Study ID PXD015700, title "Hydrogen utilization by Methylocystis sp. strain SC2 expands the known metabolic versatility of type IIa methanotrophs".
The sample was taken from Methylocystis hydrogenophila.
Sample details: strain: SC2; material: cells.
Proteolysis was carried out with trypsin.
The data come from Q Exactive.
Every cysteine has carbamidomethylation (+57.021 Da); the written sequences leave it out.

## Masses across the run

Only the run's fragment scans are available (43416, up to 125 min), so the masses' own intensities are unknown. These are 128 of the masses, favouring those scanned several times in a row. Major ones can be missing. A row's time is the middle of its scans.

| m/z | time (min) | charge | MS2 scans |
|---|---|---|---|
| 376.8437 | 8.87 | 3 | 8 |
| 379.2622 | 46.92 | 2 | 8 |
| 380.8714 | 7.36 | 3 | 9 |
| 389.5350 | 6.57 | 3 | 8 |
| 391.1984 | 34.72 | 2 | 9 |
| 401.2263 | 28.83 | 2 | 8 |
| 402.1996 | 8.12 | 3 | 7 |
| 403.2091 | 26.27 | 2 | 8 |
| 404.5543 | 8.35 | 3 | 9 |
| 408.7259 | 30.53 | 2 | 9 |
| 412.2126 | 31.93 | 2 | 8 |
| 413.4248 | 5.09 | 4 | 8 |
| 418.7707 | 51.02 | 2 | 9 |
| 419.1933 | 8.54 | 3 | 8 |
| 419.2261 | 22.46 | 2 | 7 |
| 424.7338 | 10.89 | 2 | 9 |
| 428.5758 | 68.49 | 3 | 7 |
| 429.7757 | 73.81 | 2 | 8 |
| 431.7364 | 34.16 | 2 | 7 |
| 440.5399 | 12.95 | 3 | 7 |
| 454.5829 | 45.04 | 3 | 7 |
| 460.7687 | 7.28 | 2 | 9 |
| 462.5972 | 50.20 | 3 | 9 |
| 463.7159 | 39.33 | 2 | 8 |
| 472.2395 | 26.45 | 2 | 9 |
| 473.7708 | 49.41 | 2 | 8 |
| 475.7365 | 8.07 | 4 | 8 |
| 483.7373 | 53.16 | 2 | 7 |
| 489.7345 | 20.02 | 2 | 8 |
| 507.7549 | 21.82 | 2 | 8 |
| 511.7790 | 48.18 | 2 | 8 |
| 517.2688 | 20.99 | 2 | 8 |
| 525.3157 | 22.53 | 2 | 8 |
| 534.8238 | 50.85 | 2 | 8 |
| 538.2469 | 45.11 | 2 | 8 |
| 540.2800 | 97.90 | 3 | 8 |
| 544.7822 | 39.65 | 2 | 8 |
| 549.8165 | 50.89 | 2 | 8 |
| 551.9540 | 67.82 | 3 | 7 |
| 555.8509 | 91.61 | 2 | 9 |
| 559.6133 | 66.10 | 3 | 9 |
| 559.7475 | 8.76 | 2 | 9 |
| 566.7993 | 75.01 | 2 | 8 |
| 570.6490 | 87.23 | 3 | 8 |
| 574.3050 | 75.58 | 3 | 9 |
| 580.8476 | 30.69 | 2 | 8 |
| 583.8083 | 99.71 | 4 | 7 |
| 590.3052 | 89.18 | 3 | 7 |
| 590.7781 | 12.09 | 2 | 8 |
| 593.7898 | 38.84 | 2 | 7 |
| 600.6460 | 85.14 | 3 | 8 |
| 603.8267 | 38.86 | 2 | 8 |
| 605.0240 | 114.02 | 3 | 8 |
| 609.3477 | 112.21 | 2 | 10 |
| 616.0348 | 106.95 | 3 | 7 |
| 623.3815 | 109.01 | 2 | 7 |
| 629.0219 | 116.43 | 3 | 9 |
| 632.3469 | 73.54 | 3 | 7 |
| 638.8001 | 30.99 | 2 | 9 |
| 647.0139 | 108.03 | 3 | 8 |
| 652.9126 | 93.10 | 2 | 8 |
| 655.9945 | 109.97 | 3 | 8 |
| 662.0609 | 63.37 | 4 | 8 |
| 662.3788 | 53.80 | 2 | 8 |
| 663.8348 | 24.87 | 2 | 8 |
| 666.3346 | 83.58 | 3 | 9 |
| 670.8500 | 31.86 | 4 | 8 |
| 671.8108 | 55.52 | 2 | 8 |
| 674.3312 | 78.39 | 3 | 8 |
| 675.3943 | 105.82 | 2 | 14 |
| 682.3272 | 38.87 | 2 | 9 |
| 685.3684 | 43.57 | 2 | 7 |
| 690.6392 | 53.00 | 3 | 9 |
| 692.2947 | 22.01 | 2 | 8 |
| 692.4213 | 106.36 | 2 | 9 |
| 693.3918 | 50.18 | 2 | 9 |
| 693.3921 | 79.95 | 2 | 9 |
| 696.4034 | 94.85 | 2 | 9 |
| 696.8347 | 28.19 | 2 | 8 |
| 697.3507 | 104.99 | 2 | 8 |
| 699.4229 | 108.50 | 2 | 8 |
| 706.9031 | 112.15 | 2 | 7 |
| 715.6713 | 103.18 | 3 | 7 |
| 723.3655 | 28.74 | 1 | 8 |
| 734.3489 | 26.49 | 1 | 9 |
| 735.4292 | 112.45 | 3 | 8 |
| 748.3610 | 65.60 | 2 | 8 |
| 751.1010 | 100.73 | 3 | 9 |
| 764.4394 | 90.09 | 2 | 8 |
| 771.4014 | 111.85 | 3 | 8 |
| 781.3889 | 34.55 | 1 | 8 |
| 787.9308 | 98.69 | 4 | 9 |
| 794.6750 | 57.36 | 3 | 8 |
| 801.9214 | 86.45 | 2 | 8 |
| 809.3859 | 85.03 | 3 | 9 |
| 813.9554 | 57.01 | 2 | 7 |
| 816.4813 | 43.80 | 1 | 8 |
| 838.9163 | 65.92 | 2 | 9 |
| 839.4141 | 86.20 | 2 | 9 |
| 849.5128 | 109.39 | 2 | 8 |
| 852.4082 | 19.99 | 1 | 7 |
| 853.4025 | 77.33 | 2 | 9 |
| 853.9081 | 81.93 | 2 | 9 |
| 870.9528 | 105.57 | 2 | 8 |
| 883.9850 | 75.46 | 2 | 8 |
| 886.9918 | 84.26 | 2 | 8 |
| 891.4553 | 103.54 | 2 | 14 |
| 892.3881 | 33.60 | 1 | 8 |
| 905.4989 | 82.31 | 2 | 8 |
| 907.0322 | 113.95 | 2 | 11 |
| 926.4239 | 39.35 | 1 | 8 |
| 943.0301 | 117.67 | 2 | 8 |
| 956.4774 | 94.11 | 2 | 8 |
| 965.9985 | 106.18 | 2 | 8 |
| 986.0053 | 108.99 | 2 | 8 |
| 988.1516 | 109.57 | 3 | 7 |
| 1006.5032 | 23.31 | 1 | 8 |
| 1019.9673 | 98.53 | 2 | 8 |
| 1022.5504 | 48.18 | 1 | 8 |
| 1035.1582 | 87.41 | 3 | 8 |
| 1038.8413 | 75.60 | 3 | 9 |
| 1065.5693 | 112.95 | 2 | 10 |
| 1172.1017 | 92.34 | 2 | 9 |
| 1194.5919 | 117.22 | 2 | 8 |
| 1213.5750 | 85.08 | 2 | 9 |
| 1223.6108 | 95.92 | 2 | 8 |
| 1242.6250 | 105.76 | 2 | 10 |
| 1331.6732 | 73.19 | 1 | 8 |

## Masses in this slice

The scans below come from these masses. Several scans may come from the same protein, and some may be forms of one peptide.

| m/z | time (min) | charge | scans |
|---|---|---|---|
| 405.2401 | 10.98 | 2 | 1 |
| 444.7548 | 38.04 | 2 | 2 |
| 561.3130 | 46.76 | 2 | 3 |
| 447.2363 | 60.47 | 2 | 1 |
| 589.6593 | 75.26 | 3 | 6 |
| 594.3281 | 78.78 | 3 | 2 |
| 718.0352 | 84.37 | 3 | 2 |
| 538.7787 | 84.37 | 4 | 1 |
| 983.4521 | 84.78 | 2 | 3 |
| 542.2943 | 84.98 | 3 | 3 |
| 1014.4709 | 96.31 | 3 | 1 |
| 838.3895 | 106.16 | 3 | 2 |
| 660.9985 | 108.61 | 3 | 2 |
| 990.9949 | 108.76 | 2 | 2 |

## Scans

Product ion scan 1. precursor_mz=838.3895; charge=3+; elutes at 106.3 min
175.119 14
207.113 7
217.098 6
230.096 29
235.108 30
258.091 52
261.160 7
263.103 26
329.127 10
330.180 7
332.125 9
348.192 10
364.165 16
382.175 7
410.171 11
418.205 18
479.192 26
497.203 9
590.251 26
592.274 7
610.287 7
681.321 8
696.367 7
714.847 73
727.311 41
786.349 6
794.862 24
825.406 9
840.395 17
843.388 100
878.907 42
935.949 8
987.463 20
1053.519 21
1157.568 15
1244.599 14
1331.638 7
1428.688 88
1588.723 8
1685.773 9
Best hit: FDFSFLAPCPSSGLFIHGDQDR
Match probability: 98%
Fragment assignments:
175.12 y1
230.10 int. PC-CO
235.11 a2
258.09 int. PC
261.16 int. FL
263.10 b2
329.13 int. APC
330.18 int. SFL-H2O
348.19 int. SFL
382.18 a3
410.17 b3
418.21 y3
479.19 b4-H2O
497.20 b4
590.25 y5
714.85 y13++
727.31 y6
786.35 y14-NH3++
794.86 y14++
840.40 y7
843.39 y15++
878.91 y16++
987.46 y8
1157.57 y10
1244.60 y11
1331.64 y12
1428.69 y13
1588.72 y14
1685.77 y15

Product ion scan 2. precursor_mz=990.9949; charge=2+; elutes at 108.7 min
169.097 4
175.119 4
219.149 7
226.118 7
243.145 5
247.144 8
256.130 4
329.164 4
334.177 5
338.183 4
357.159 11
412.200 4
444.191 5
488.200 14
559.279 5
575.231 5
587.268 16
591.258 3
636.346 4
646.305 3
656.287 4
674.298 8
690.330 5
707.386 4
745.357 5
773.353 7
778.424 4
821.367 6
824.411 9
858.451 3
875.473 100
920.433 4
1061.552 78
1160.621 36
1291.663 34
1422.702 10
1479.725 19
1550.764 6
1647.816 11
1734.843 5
Best hit: VFSPAGMMVWPAANAIYR
Match probability: 99%
Fragment assignments:
169.10 int. PA
175.12 y1
219.15 a2
226.12 int. PAG
247.14 b2
256.13 int. SPA
334.18 b3
338.18 y2
357.16 int. PAGM
488.20 int. PAGMM
587.27 int. PAGMMV
636.35 y5
690.33 b7
707.39 y6
778.42 y7
821.37 b8
824.41 y15++
858.45 y8-NH3
875.47 y8
920.43 b9
1061.55 y9
1160.62 y10
1291.66 y11
1422.70 y12
1479.73 y13
1550.76 y14
1647.82 y15
1734.84 y16

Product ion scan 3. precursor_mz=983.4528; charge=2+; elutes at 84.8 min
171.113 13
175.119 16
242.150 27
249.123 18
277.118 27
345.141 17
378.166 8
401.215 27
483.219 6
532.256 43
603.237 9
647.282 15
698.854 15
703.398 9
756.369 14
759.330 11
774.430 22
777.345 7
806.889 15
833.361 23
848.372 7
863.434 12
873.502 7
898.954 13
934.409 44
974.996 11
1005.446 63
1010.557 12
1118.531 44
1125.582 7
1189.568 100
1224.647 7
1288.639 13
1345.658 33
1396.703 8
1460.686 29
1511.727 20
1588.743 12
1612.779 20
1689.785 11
Best hit: FETGADGVALATWDMPER
Match probability: 99%
Fragment assignments:
171.11 int. VA
175.12 y1
249.12 a2
277.12 b2
345.14 int. TGAD
378.17 b3
401.22 y3
532.26 y4
603.24 b6-H2O
647.28 y5
759.33 b8-H2O
777.35 b8
833.36 y6
848.37 b9
934.41 y7
1005.45 y8
1118.53 y9
1189.57 y10
1288.64 y11
1345.66 y12
1460.69 y13
1588.74 y15
1689.79 y16

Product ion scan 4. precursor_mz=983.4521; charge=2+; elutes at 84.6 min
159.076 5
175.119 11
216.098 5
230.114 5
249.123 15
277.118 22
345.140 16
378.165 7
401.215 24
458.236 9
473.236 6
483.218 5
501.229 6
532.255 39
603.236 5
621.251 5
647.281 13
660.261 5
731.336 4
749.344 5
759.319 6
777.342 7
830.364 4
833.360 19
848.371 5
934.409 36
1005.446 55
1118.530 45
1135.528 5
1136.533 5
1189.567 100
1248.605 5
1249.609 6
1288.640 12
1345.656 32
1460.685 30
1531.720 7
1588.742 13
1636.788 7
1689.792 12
Same precursor as scan 3 and at about the same time. Shared peaks include scan 3's y8, y9, y10, y11, y12, y13, y15 and y16.
Best hit: FETGADGVALATWDMPER
Match probability: 99%
Fragment assignments:
159.08 int. TG
175.12 y1
230.11 int. TGA
249.12 a2
277.12 b2
345.14 int. TGAD
378.17 b3
401.22 y3
532.26 y4
603.24 b6-H2O
621.25 b6
647.28 y5
660.26 b7-H2O
749.34 a8
777.34 b8
830.36 b9-H2O
833.36 y6
848.37 b9
934.41 y7
1005.45 y8
1118.53 y9
1189.57 y10
1288.64 y11
1345.66 y12
1460.69 y13
1531.72 y14
1588.74 y15
1689.79 y16

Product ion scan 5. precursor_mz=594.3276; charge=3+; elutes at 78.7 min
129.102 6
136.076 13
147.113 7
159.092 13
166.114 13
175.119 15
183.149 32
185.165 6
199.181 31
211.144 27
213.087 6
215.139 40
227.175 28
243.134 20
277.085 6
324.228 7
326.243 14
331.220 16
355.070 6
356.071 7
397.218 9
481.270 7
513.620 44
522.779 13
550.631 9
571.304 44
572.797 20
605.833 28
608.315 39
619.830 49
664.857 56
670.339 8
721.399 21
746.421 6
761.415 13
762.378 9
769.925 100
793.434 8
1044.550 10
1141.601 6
Best hit: IEPLIAHVDAYLDRR
Match probability: 99%
Fragment assignments:
136.08 imm(Y)
166.11 y2++
175.12 y1
183.15 int. PL-CO
199.18 int. LI-CO
211.14 int. PL
215.14 a2
227.18 int. LI
243.13 b2
324.23 int. PLI
331.22 y2
397.22 y6++
481.27 y12+++
513.62 y13+++
572.80 y9++
608.32 y10++
664.86 y11++
721.40 y12++
761.42 y13-NH3++
769.93 y13++
793.43 y6

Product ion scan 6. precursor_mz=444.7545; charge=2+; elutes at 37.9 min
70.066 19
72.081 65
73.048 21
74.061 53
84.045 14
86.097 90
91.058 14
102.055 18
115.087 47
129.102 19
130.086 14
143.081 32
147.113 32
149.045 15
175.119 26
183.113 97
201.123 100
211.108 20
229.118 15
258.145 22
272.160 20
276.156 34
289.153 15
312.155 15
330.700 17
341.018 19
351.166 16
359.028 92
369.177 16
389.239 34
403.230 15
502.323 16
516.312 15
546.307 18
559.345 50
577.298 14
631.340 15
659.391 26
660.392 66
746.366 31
Best hit: EVTGLIEK
Match probability: 99%
Fragment assignments:
72.08 imm(V)
74.06 imm(T)
84.05 imm(E-H2O)
86.10 imm(L/I)
102.06 a1
129.10 y1-H2O
130.09 y1-NH3
147.11 y1
201.12 a2
211.11 b2-H2O
229.12 b2
258.15 y2-H2O
272.16 int. TGL
276.16 y2
312.16 b3-H2O
330.70 y6++
369.18 b4-H2O
389.24 y3
502.32 y4
559.35 y5
660.39 y6
Probably mixed in: AADDLLDR, charge 2, m/z 444.72; its peaks: b2 143.08, y1 175.12, y3 403.23, y4 516.31, y5 631.34, y6 746.37

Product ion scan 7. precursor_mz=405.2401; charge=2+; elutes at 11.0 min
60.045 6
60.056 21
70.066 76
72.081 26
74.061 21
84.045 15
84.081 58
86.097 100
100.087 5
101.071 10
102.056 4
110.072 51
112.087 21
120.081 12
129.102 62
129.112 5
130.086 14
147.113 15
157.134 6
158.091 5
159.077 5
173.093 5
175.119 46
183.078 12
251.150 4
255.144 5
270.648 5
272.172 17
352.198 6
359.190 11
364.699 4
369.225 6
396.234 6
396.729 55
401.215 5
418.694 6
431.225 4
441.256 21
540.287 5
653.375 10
Best hit: RLGNPPR
Match probability: 80%
Also possible: other (prob. 20%)
Fragment assignments:
70.07 imm(P)
86.10 imm(L/I)
112.09 imm(R-NH3)
129.11 a1
158.09 y1-NH3
175.12 y1
255.14 y2-NH3
270.65 y5++
272.17 y2
352.20 y3-NH3
369.23 y3
396.23 p-H2O++
396.73 p-NH3++
441.26 b4
540.29 y5
653.38 y6

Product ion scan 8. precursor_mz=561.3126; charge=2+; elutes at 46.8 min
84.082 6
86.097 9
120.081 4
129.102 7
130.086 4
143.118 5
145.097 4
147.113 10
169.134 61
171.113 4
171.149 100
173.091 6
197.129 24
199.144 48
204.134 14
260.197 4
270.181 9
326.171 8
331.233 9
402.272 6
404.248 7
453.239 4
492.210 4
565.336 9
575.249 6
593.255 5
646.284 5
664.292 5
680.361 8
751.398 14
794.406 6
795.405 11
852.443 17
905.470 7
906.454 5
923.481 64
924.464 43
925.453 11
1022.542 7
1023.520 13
Best hit: VVATADYAALK
Match probability: 99%
Fragment assignments:
84.08 imm(K-NH3)
86.10 imm(L/I)
129.10 y1-H2O
130.09 y1-NH3
143.12 int. VA-CO
145.10 int. AT-CO
147.11 y1
171.11 int. VA
171.15 a2
173.09 int. AT
199.14 b2
260.20 y2
270.18 b3
331.23 y3
402.27 y4
453.24 y9-H2O++
565.34 y5
680.36 y6
751.40 y7
852.44 y8
905.47 y9-H2O
906.45 y9-NH3
923.48 y9
1022.54 y10

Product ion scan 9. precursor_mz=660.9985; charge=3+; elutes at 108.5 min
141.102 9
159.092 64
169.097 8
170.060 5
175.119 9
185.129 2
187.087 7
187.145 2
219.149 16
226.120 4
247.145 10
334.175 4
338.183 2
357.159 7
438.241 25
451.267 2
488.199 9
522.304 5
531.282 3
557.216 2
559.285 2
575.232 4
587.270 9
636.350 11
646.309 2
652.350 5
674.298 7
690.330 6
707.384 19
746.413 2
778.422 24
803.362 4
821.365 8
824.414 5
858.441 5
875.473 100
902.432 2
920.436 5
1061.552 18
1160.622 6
The same neutral mass as scan 2, in a different charge state and at about the same time. Recurring here: that scan's y2, y5, y6, y7, y8, y9, y10 and y15++.
Best hit: VFSPAGMMVWPAANAIYR
Match probability: 99%
Fragment assignments:
141.10 int. PA-CO
159.09 imm(W)
169.10 int. PA
175.12 y1
185.13 int. AI
219.15 a2
226.12 int. PAG
247.15 b2
334.18 b3
338.18 y2
357.16 int. PAGM
438.24 y8++
451.27 y3
488.20 int. PAGMM
522.30 y4
531.28 y9++
559.29 b6
587.27 int. PAGMMV
636.35 y5
690.33 b7
707.38 y6
778.42 y7
803.36 b8-H2O
821.37 b8
824.41 y15++
858.44 y8-NH3
875.47 y8
902.43 b9-H2O
920.44 b9
1061.55 y9
1160.62 y10

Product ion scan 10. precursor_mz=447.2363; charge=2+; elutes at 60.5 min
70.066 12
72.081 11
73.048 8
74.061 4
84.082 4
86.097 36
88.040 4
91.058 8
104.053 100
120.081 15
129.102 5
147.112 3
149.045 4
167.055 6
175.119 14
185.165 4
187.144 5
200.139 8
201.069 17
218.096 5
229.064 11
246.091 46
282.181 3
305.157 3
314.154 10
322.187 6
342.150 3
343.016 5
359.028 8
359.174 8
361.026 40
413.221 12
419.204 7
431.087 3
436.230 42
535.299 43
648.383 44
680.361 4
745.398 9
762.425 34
Best hit: MNLVNFR
Match probability: 99%
Fragment assignments:
72.08 imm(V)
86.10 imm(L/I)
104.05 imm(M)
120.08 imm(F)
175.12 y1
218.10 a2
229.06 b2-NH3
246.09 b2
305.16 y2-NH3
322.19 y2
342.15 b3-NH3
359.17 b3
419.20 y3-NH3
436.23 y3
535.30 y4
648.38 y5
745.40 y6-NH3
762.43 y6

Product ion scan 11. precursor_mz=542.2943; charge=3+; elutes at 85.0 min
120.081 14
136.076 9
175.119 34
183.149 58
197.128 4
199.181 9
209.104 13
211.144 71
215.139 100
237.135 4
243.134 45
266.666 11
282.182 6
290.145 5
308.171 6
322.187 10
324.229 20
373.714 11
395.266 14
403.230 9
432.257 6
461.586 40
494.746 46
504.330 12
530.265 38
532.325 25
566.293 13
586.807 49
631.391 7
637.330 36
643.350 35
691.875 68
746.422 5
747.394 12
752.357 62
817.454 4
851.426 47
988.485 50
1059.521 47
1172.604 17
Against scan 5, the neutral mass is about 156.10 Da lighter. Shared peaks include scan 5's b2 and y1. Shifted by that mass, divided by the ion's charge: scan 5's y6 to 637.33 (y5 here), y9++ to 494.75 (y8++ here), y10++ to 530.27 (y9++ here), y11++ to 586.81 (y10++ here), y12++ to 643.35 (y11++ here).
Best hit: IEPLIAHVDAYLDR
Match probability: 99%
Fragment assignments:
136.08 imm(Y)
175.12 y1
183.15 int. PL-CO
209.10 int. AH
211.14 int. PL
215.14 a2
237.14 int. HV
243.13 b2
290.15 y2
308.17 int. AHV
322.19 int. IAH
324.23 int. PLI
395.27 int. PLIA
403.23 y3
461.59 y12+++
494.75 y8++
530.27 y9++
532.33 int. PLIAH
566.29 y4
586.81 y10++
631.39 int. PLIAHV
637.33 y5
643.35 y11++
691.88 y12++
747.39 y13-H2O++
752.36 y6
851.43 y7
988.49 y8
1059.52 y9
1172.60 y10

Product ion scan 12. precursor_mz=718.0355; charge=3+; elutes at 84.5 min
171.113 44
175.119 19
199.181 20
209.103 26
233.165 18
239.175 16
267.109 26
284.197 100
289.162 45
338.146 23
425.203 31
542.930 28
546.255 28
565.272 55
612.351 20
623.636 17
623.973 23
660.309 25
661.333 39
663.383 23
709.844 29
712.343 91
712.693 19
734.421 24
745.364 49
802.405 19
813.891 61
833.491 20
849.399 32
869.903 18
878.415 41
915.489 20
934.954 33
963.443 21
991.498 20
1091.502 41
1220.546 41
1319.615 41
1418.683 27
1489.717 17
Best hit: GILIEHAVVEGANHFFENR
Match probability: 99%
Fragment assignments:
171.11 b2
175.12 y1
209.10 int. HA
267.11 int. EH
284.20 b3
289.16 y2
338.15 int. EHA
425.20 y6++
546.26 y9++
565.27 y4
623.64 y16+++
623.97 y16+++ 13C
660.31 y11++
661.33 y17+++
663.38 b6
709.84 y12++
712.34 y5
734.42 b7
745.36 y13++
813.89 y14++
833.49 b8
849.40 y6
869.90 y15-NH3++
878.42 y15++
934.95 y16++
963.44 y7
991.50 y17++
1091.50 y9
1220.55 y10
1319.62 y11
1418.68 y12
1489.72 y13

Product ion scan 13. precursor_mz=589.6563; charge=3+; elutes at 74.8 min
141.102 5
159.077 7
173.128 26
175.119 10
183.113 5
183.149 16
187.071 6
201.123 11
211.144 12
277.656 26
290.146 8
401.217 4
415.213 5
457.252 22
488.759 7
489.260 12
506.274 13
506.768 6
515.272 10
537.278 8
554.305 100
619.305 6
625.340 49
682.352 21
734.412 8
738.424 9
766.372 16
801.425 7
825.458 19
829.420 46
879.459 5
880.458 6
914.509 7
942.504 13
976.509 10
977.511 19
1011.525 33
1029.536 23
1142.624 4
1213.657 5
Best hit: RPEIEGFISIAPPANR
Match probability: 99%
Fragment assignments:
159.08 int. EG-CO
175.12 y1
187.07 int. EG
277.66 y5++
415.21 b7++
457.25 y4
515.27 b9++
537.28 y5-NH3
554.31 y5
682.35 b6
738.42 y7
801.43 a7
825.46 y8
829.42 b7
914.51 a8
942.50 b8
1011.53 b9-H2O
1029.54 b9
1142.62 b10
1213.66 b11
Probably mixed in: TVPLFLTDDR, charge 2, m/z 588.82; its peaks: b2 201.12, y2 290.15, y5 619.31, y6 766.37, y7 879.46, y8 976.51

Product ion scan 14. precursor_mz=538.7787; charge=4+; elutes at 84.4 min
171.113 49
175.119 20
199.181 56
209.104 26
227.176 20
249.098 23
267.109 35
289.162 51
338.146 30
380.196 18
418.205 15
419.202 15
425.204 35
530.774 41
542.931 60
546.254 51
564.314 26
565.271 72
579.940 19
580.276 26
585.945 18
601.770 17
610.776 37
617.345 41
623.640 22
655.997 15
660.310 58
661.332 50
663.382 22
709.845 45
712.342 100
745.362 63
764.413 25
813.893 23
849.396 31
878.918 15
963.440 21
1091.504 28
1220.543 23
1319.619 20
Same neutral mass as scan 12, at another charge and at about the same time. Recurring here: scan 12's y10, y11, y11++, y12++, y13++, y14++, y16+++ and y17+++.
Best hit: GILIEHAVVEGANHFFENR
Match probability: 99%
Fragment assignments:
171.11 b2
175.12 y1
199.18 int. IL-CO
209.10 int. HA
227.18 int. IL
249.10 int. EH-H2O
267.11 int. EH
289.16 y2
338.15 int. EHA
380.20 int. IEH
418.21 y3
425.20 y6++
542.93 y14+++
546.25 y9++
565.27 y4
585.95 y15+++
601.77 y10-H2O++
610.78 y10++
623.64 y16+++
660.31 y11++
661.33 y17+++
663.38 b6
709.85 y12++
712.34 y5
745.36 y13++
813.89 y14++
849.40 y6
963.44 y7
1091.50 y9
1220.54 y10
1319.62 y11

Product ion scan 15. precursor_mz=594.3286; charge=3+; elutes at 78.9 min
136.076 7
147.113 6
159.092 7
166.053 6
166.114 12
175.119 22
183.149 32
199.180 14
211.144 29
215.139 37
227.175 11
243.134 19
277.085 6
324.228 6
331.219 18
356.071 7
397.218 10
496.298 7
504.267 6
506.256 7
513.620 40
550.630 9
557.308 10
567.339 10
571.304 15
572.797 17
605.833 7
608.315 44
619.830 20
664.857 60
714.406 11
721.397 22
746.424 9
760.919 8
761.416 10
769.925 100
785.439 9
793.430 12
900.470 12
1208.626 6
Same precursor as scan 5 and at about the same time. Shared peaks include scan 5's y6, y6++, y9++, y10++, y11++, y12++, y13++ and y13+++.
Best hit: IEPLIAHVDAYLDRR
Match probability: 99%
Fragment assignments:
136.08 imm(Y)
166.11 y2++
175.12 y1
183.15 int. PL-CO
199.18 int. LI-CO
211.14 int. PL
215.14 a2
227.18 int. LI
243.13 b2
324.23 int. PLI
331.22 y2
397.22 y6++
504.27 y8++
513.62 y13+++
572.80 y9++
608.32 y10++
664.86 y11++
721.40 y12++
760.92 y13-H2O++
761.42 y13-NH3++
769.93 y13++
793.43 y6

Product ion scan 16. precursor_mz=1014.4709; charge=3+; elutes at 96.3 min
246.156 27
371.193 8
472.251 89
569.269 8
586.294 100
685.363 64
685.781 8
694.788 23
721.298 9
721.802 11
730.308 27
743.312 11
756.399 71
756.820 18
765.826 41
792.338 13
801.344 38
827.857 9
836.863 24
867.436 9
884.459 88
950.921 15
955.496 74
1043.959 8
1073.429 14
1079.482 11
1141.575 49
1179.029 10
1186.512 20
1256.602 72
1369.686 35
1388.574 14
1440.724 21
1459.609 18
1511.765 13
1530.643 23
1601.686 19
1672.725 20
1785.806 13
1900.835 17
Best hit: SQGAFDHGSGELSDAAAALDWAQAVNPEAR
Match probability: 99%
Fragment assignments:
246.16 y2
371.19 int. AALD
472.25 y4
569.27 y5-NH3
586.29 y5
685.36 y6
685.78 b14-H2O++
694.79 b14++
721.30 b15-H2O++
721.80 b15-NH3++
730.31 b15++
743.31 b7
756.40 y7
756.82 b16-H2O++
765.83 b16++
792.34 b17-H2O++
801.34 b17++
827.86 b18-H2O++
836.86 b18++
867.44 y8-NH3
884.46 y8
950.92 b20++
955.50 y9
1043.96 b21++
1073.43 b11
1079.48 b22++
1141.58 y10
1179.03 b24++
1186.51 b12
1256.60 y11
1369.69 y12
1388.57 b14
1440.72 y13
1459.61 b15
1511.77 y14
1530.64 b16
1601.69 b17
1672.73 b18
1785.81 b19
1900.84 b20

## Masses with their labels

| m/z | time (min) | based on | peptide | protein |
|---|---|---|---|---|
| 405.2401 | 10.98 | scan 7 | RLGNPPR (uncertain) | Alpha/beta fold hydrolase (A0A3G8M483), if the peptide is right |
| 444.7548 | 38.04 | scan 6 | EVTGLIEK | Alpha/beta fold hydrolase (A0A3G8M483) |
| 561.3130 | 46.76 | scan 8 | VVATADYAALK | a variant or close relative of 3-hydroxyacyl-CoA dehydrogenase (A0ABX6EJJ7) |
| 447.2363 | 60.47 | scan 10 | MNLVNFR | 3-hydroxyacyl-CoA dehydrogenase (A0ABX6EJJ7) |
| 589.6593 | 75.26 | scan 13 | RPEIEGFISIAPPANR | Alpha/beta fold hydrolase (A0A3G8M483) |
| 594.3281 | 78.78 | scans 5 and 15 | IEPLIAHVDAYLDRR | Alpha/beta fold hydrolase (A0A3G8M483) |
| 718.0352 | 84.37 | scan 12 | GILIEHAVVEGANHFFENR | Alpha/beta fold hydrolase (A0A3G8M483) |
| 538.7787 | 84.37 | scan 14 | GILIEHAVVEGANHFFENR | Alpha/beta fold hydrolase (A0A3G8M483) |
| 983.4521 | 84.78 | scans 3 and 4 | FETGADGVALATWDMPER | 3-hydroxyacyl-CoA dehydrogenase (A0ABX6EJJ7) |
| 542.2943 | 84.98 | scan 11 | IEPLIAHVDAYLDR | Alpha/beta fold hydrolase (A0A3G8M483) |
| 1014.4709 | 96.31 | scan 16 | SQGAFDHGSGELSDAAAALDWAQAVNPEAR | Alpha/beta fold hydrolase (A0A3G8M483) |
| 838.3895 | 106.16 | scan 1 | FDFSFLAPCPSSGLFIHGDQDR | Alpha/beta fold hydrolase (A0A3G8M483) |
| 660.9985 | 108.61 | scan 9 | VFSPAGMMVWPAANAIYR | a variant or close relative of 3-hydroxyacyl-CoA dehydrogenase (A0ABX6EJJ7) |
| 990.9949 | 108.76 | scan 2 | VFSPAGMMVWPAANAIYR | a variant or close relative of 3-hydroxyacyl-CoA dehydrogenase (A0ABX6EJJ7) |

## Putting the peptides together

- Scans 1, 5, 6, 11, 12, 13, 14, 15 and 16: 7 peptides of Alpha/beta fold hydrolase (EHO51_06750, A0A3G8M483, Methylocystis rosea). These scans cover residues 71-100, 121-158, 164-171 and 177-210 of its 224 residues. Scan 7 may belong here too.
- Scans 2, 3, 4, 8, 9 and 10: 4 peptides of 3-hydroxyacyl-CoA dehydrogenase (F7D13_13285, A0ABX6EJJ7, Methylocystis rosea) or of its close relatives.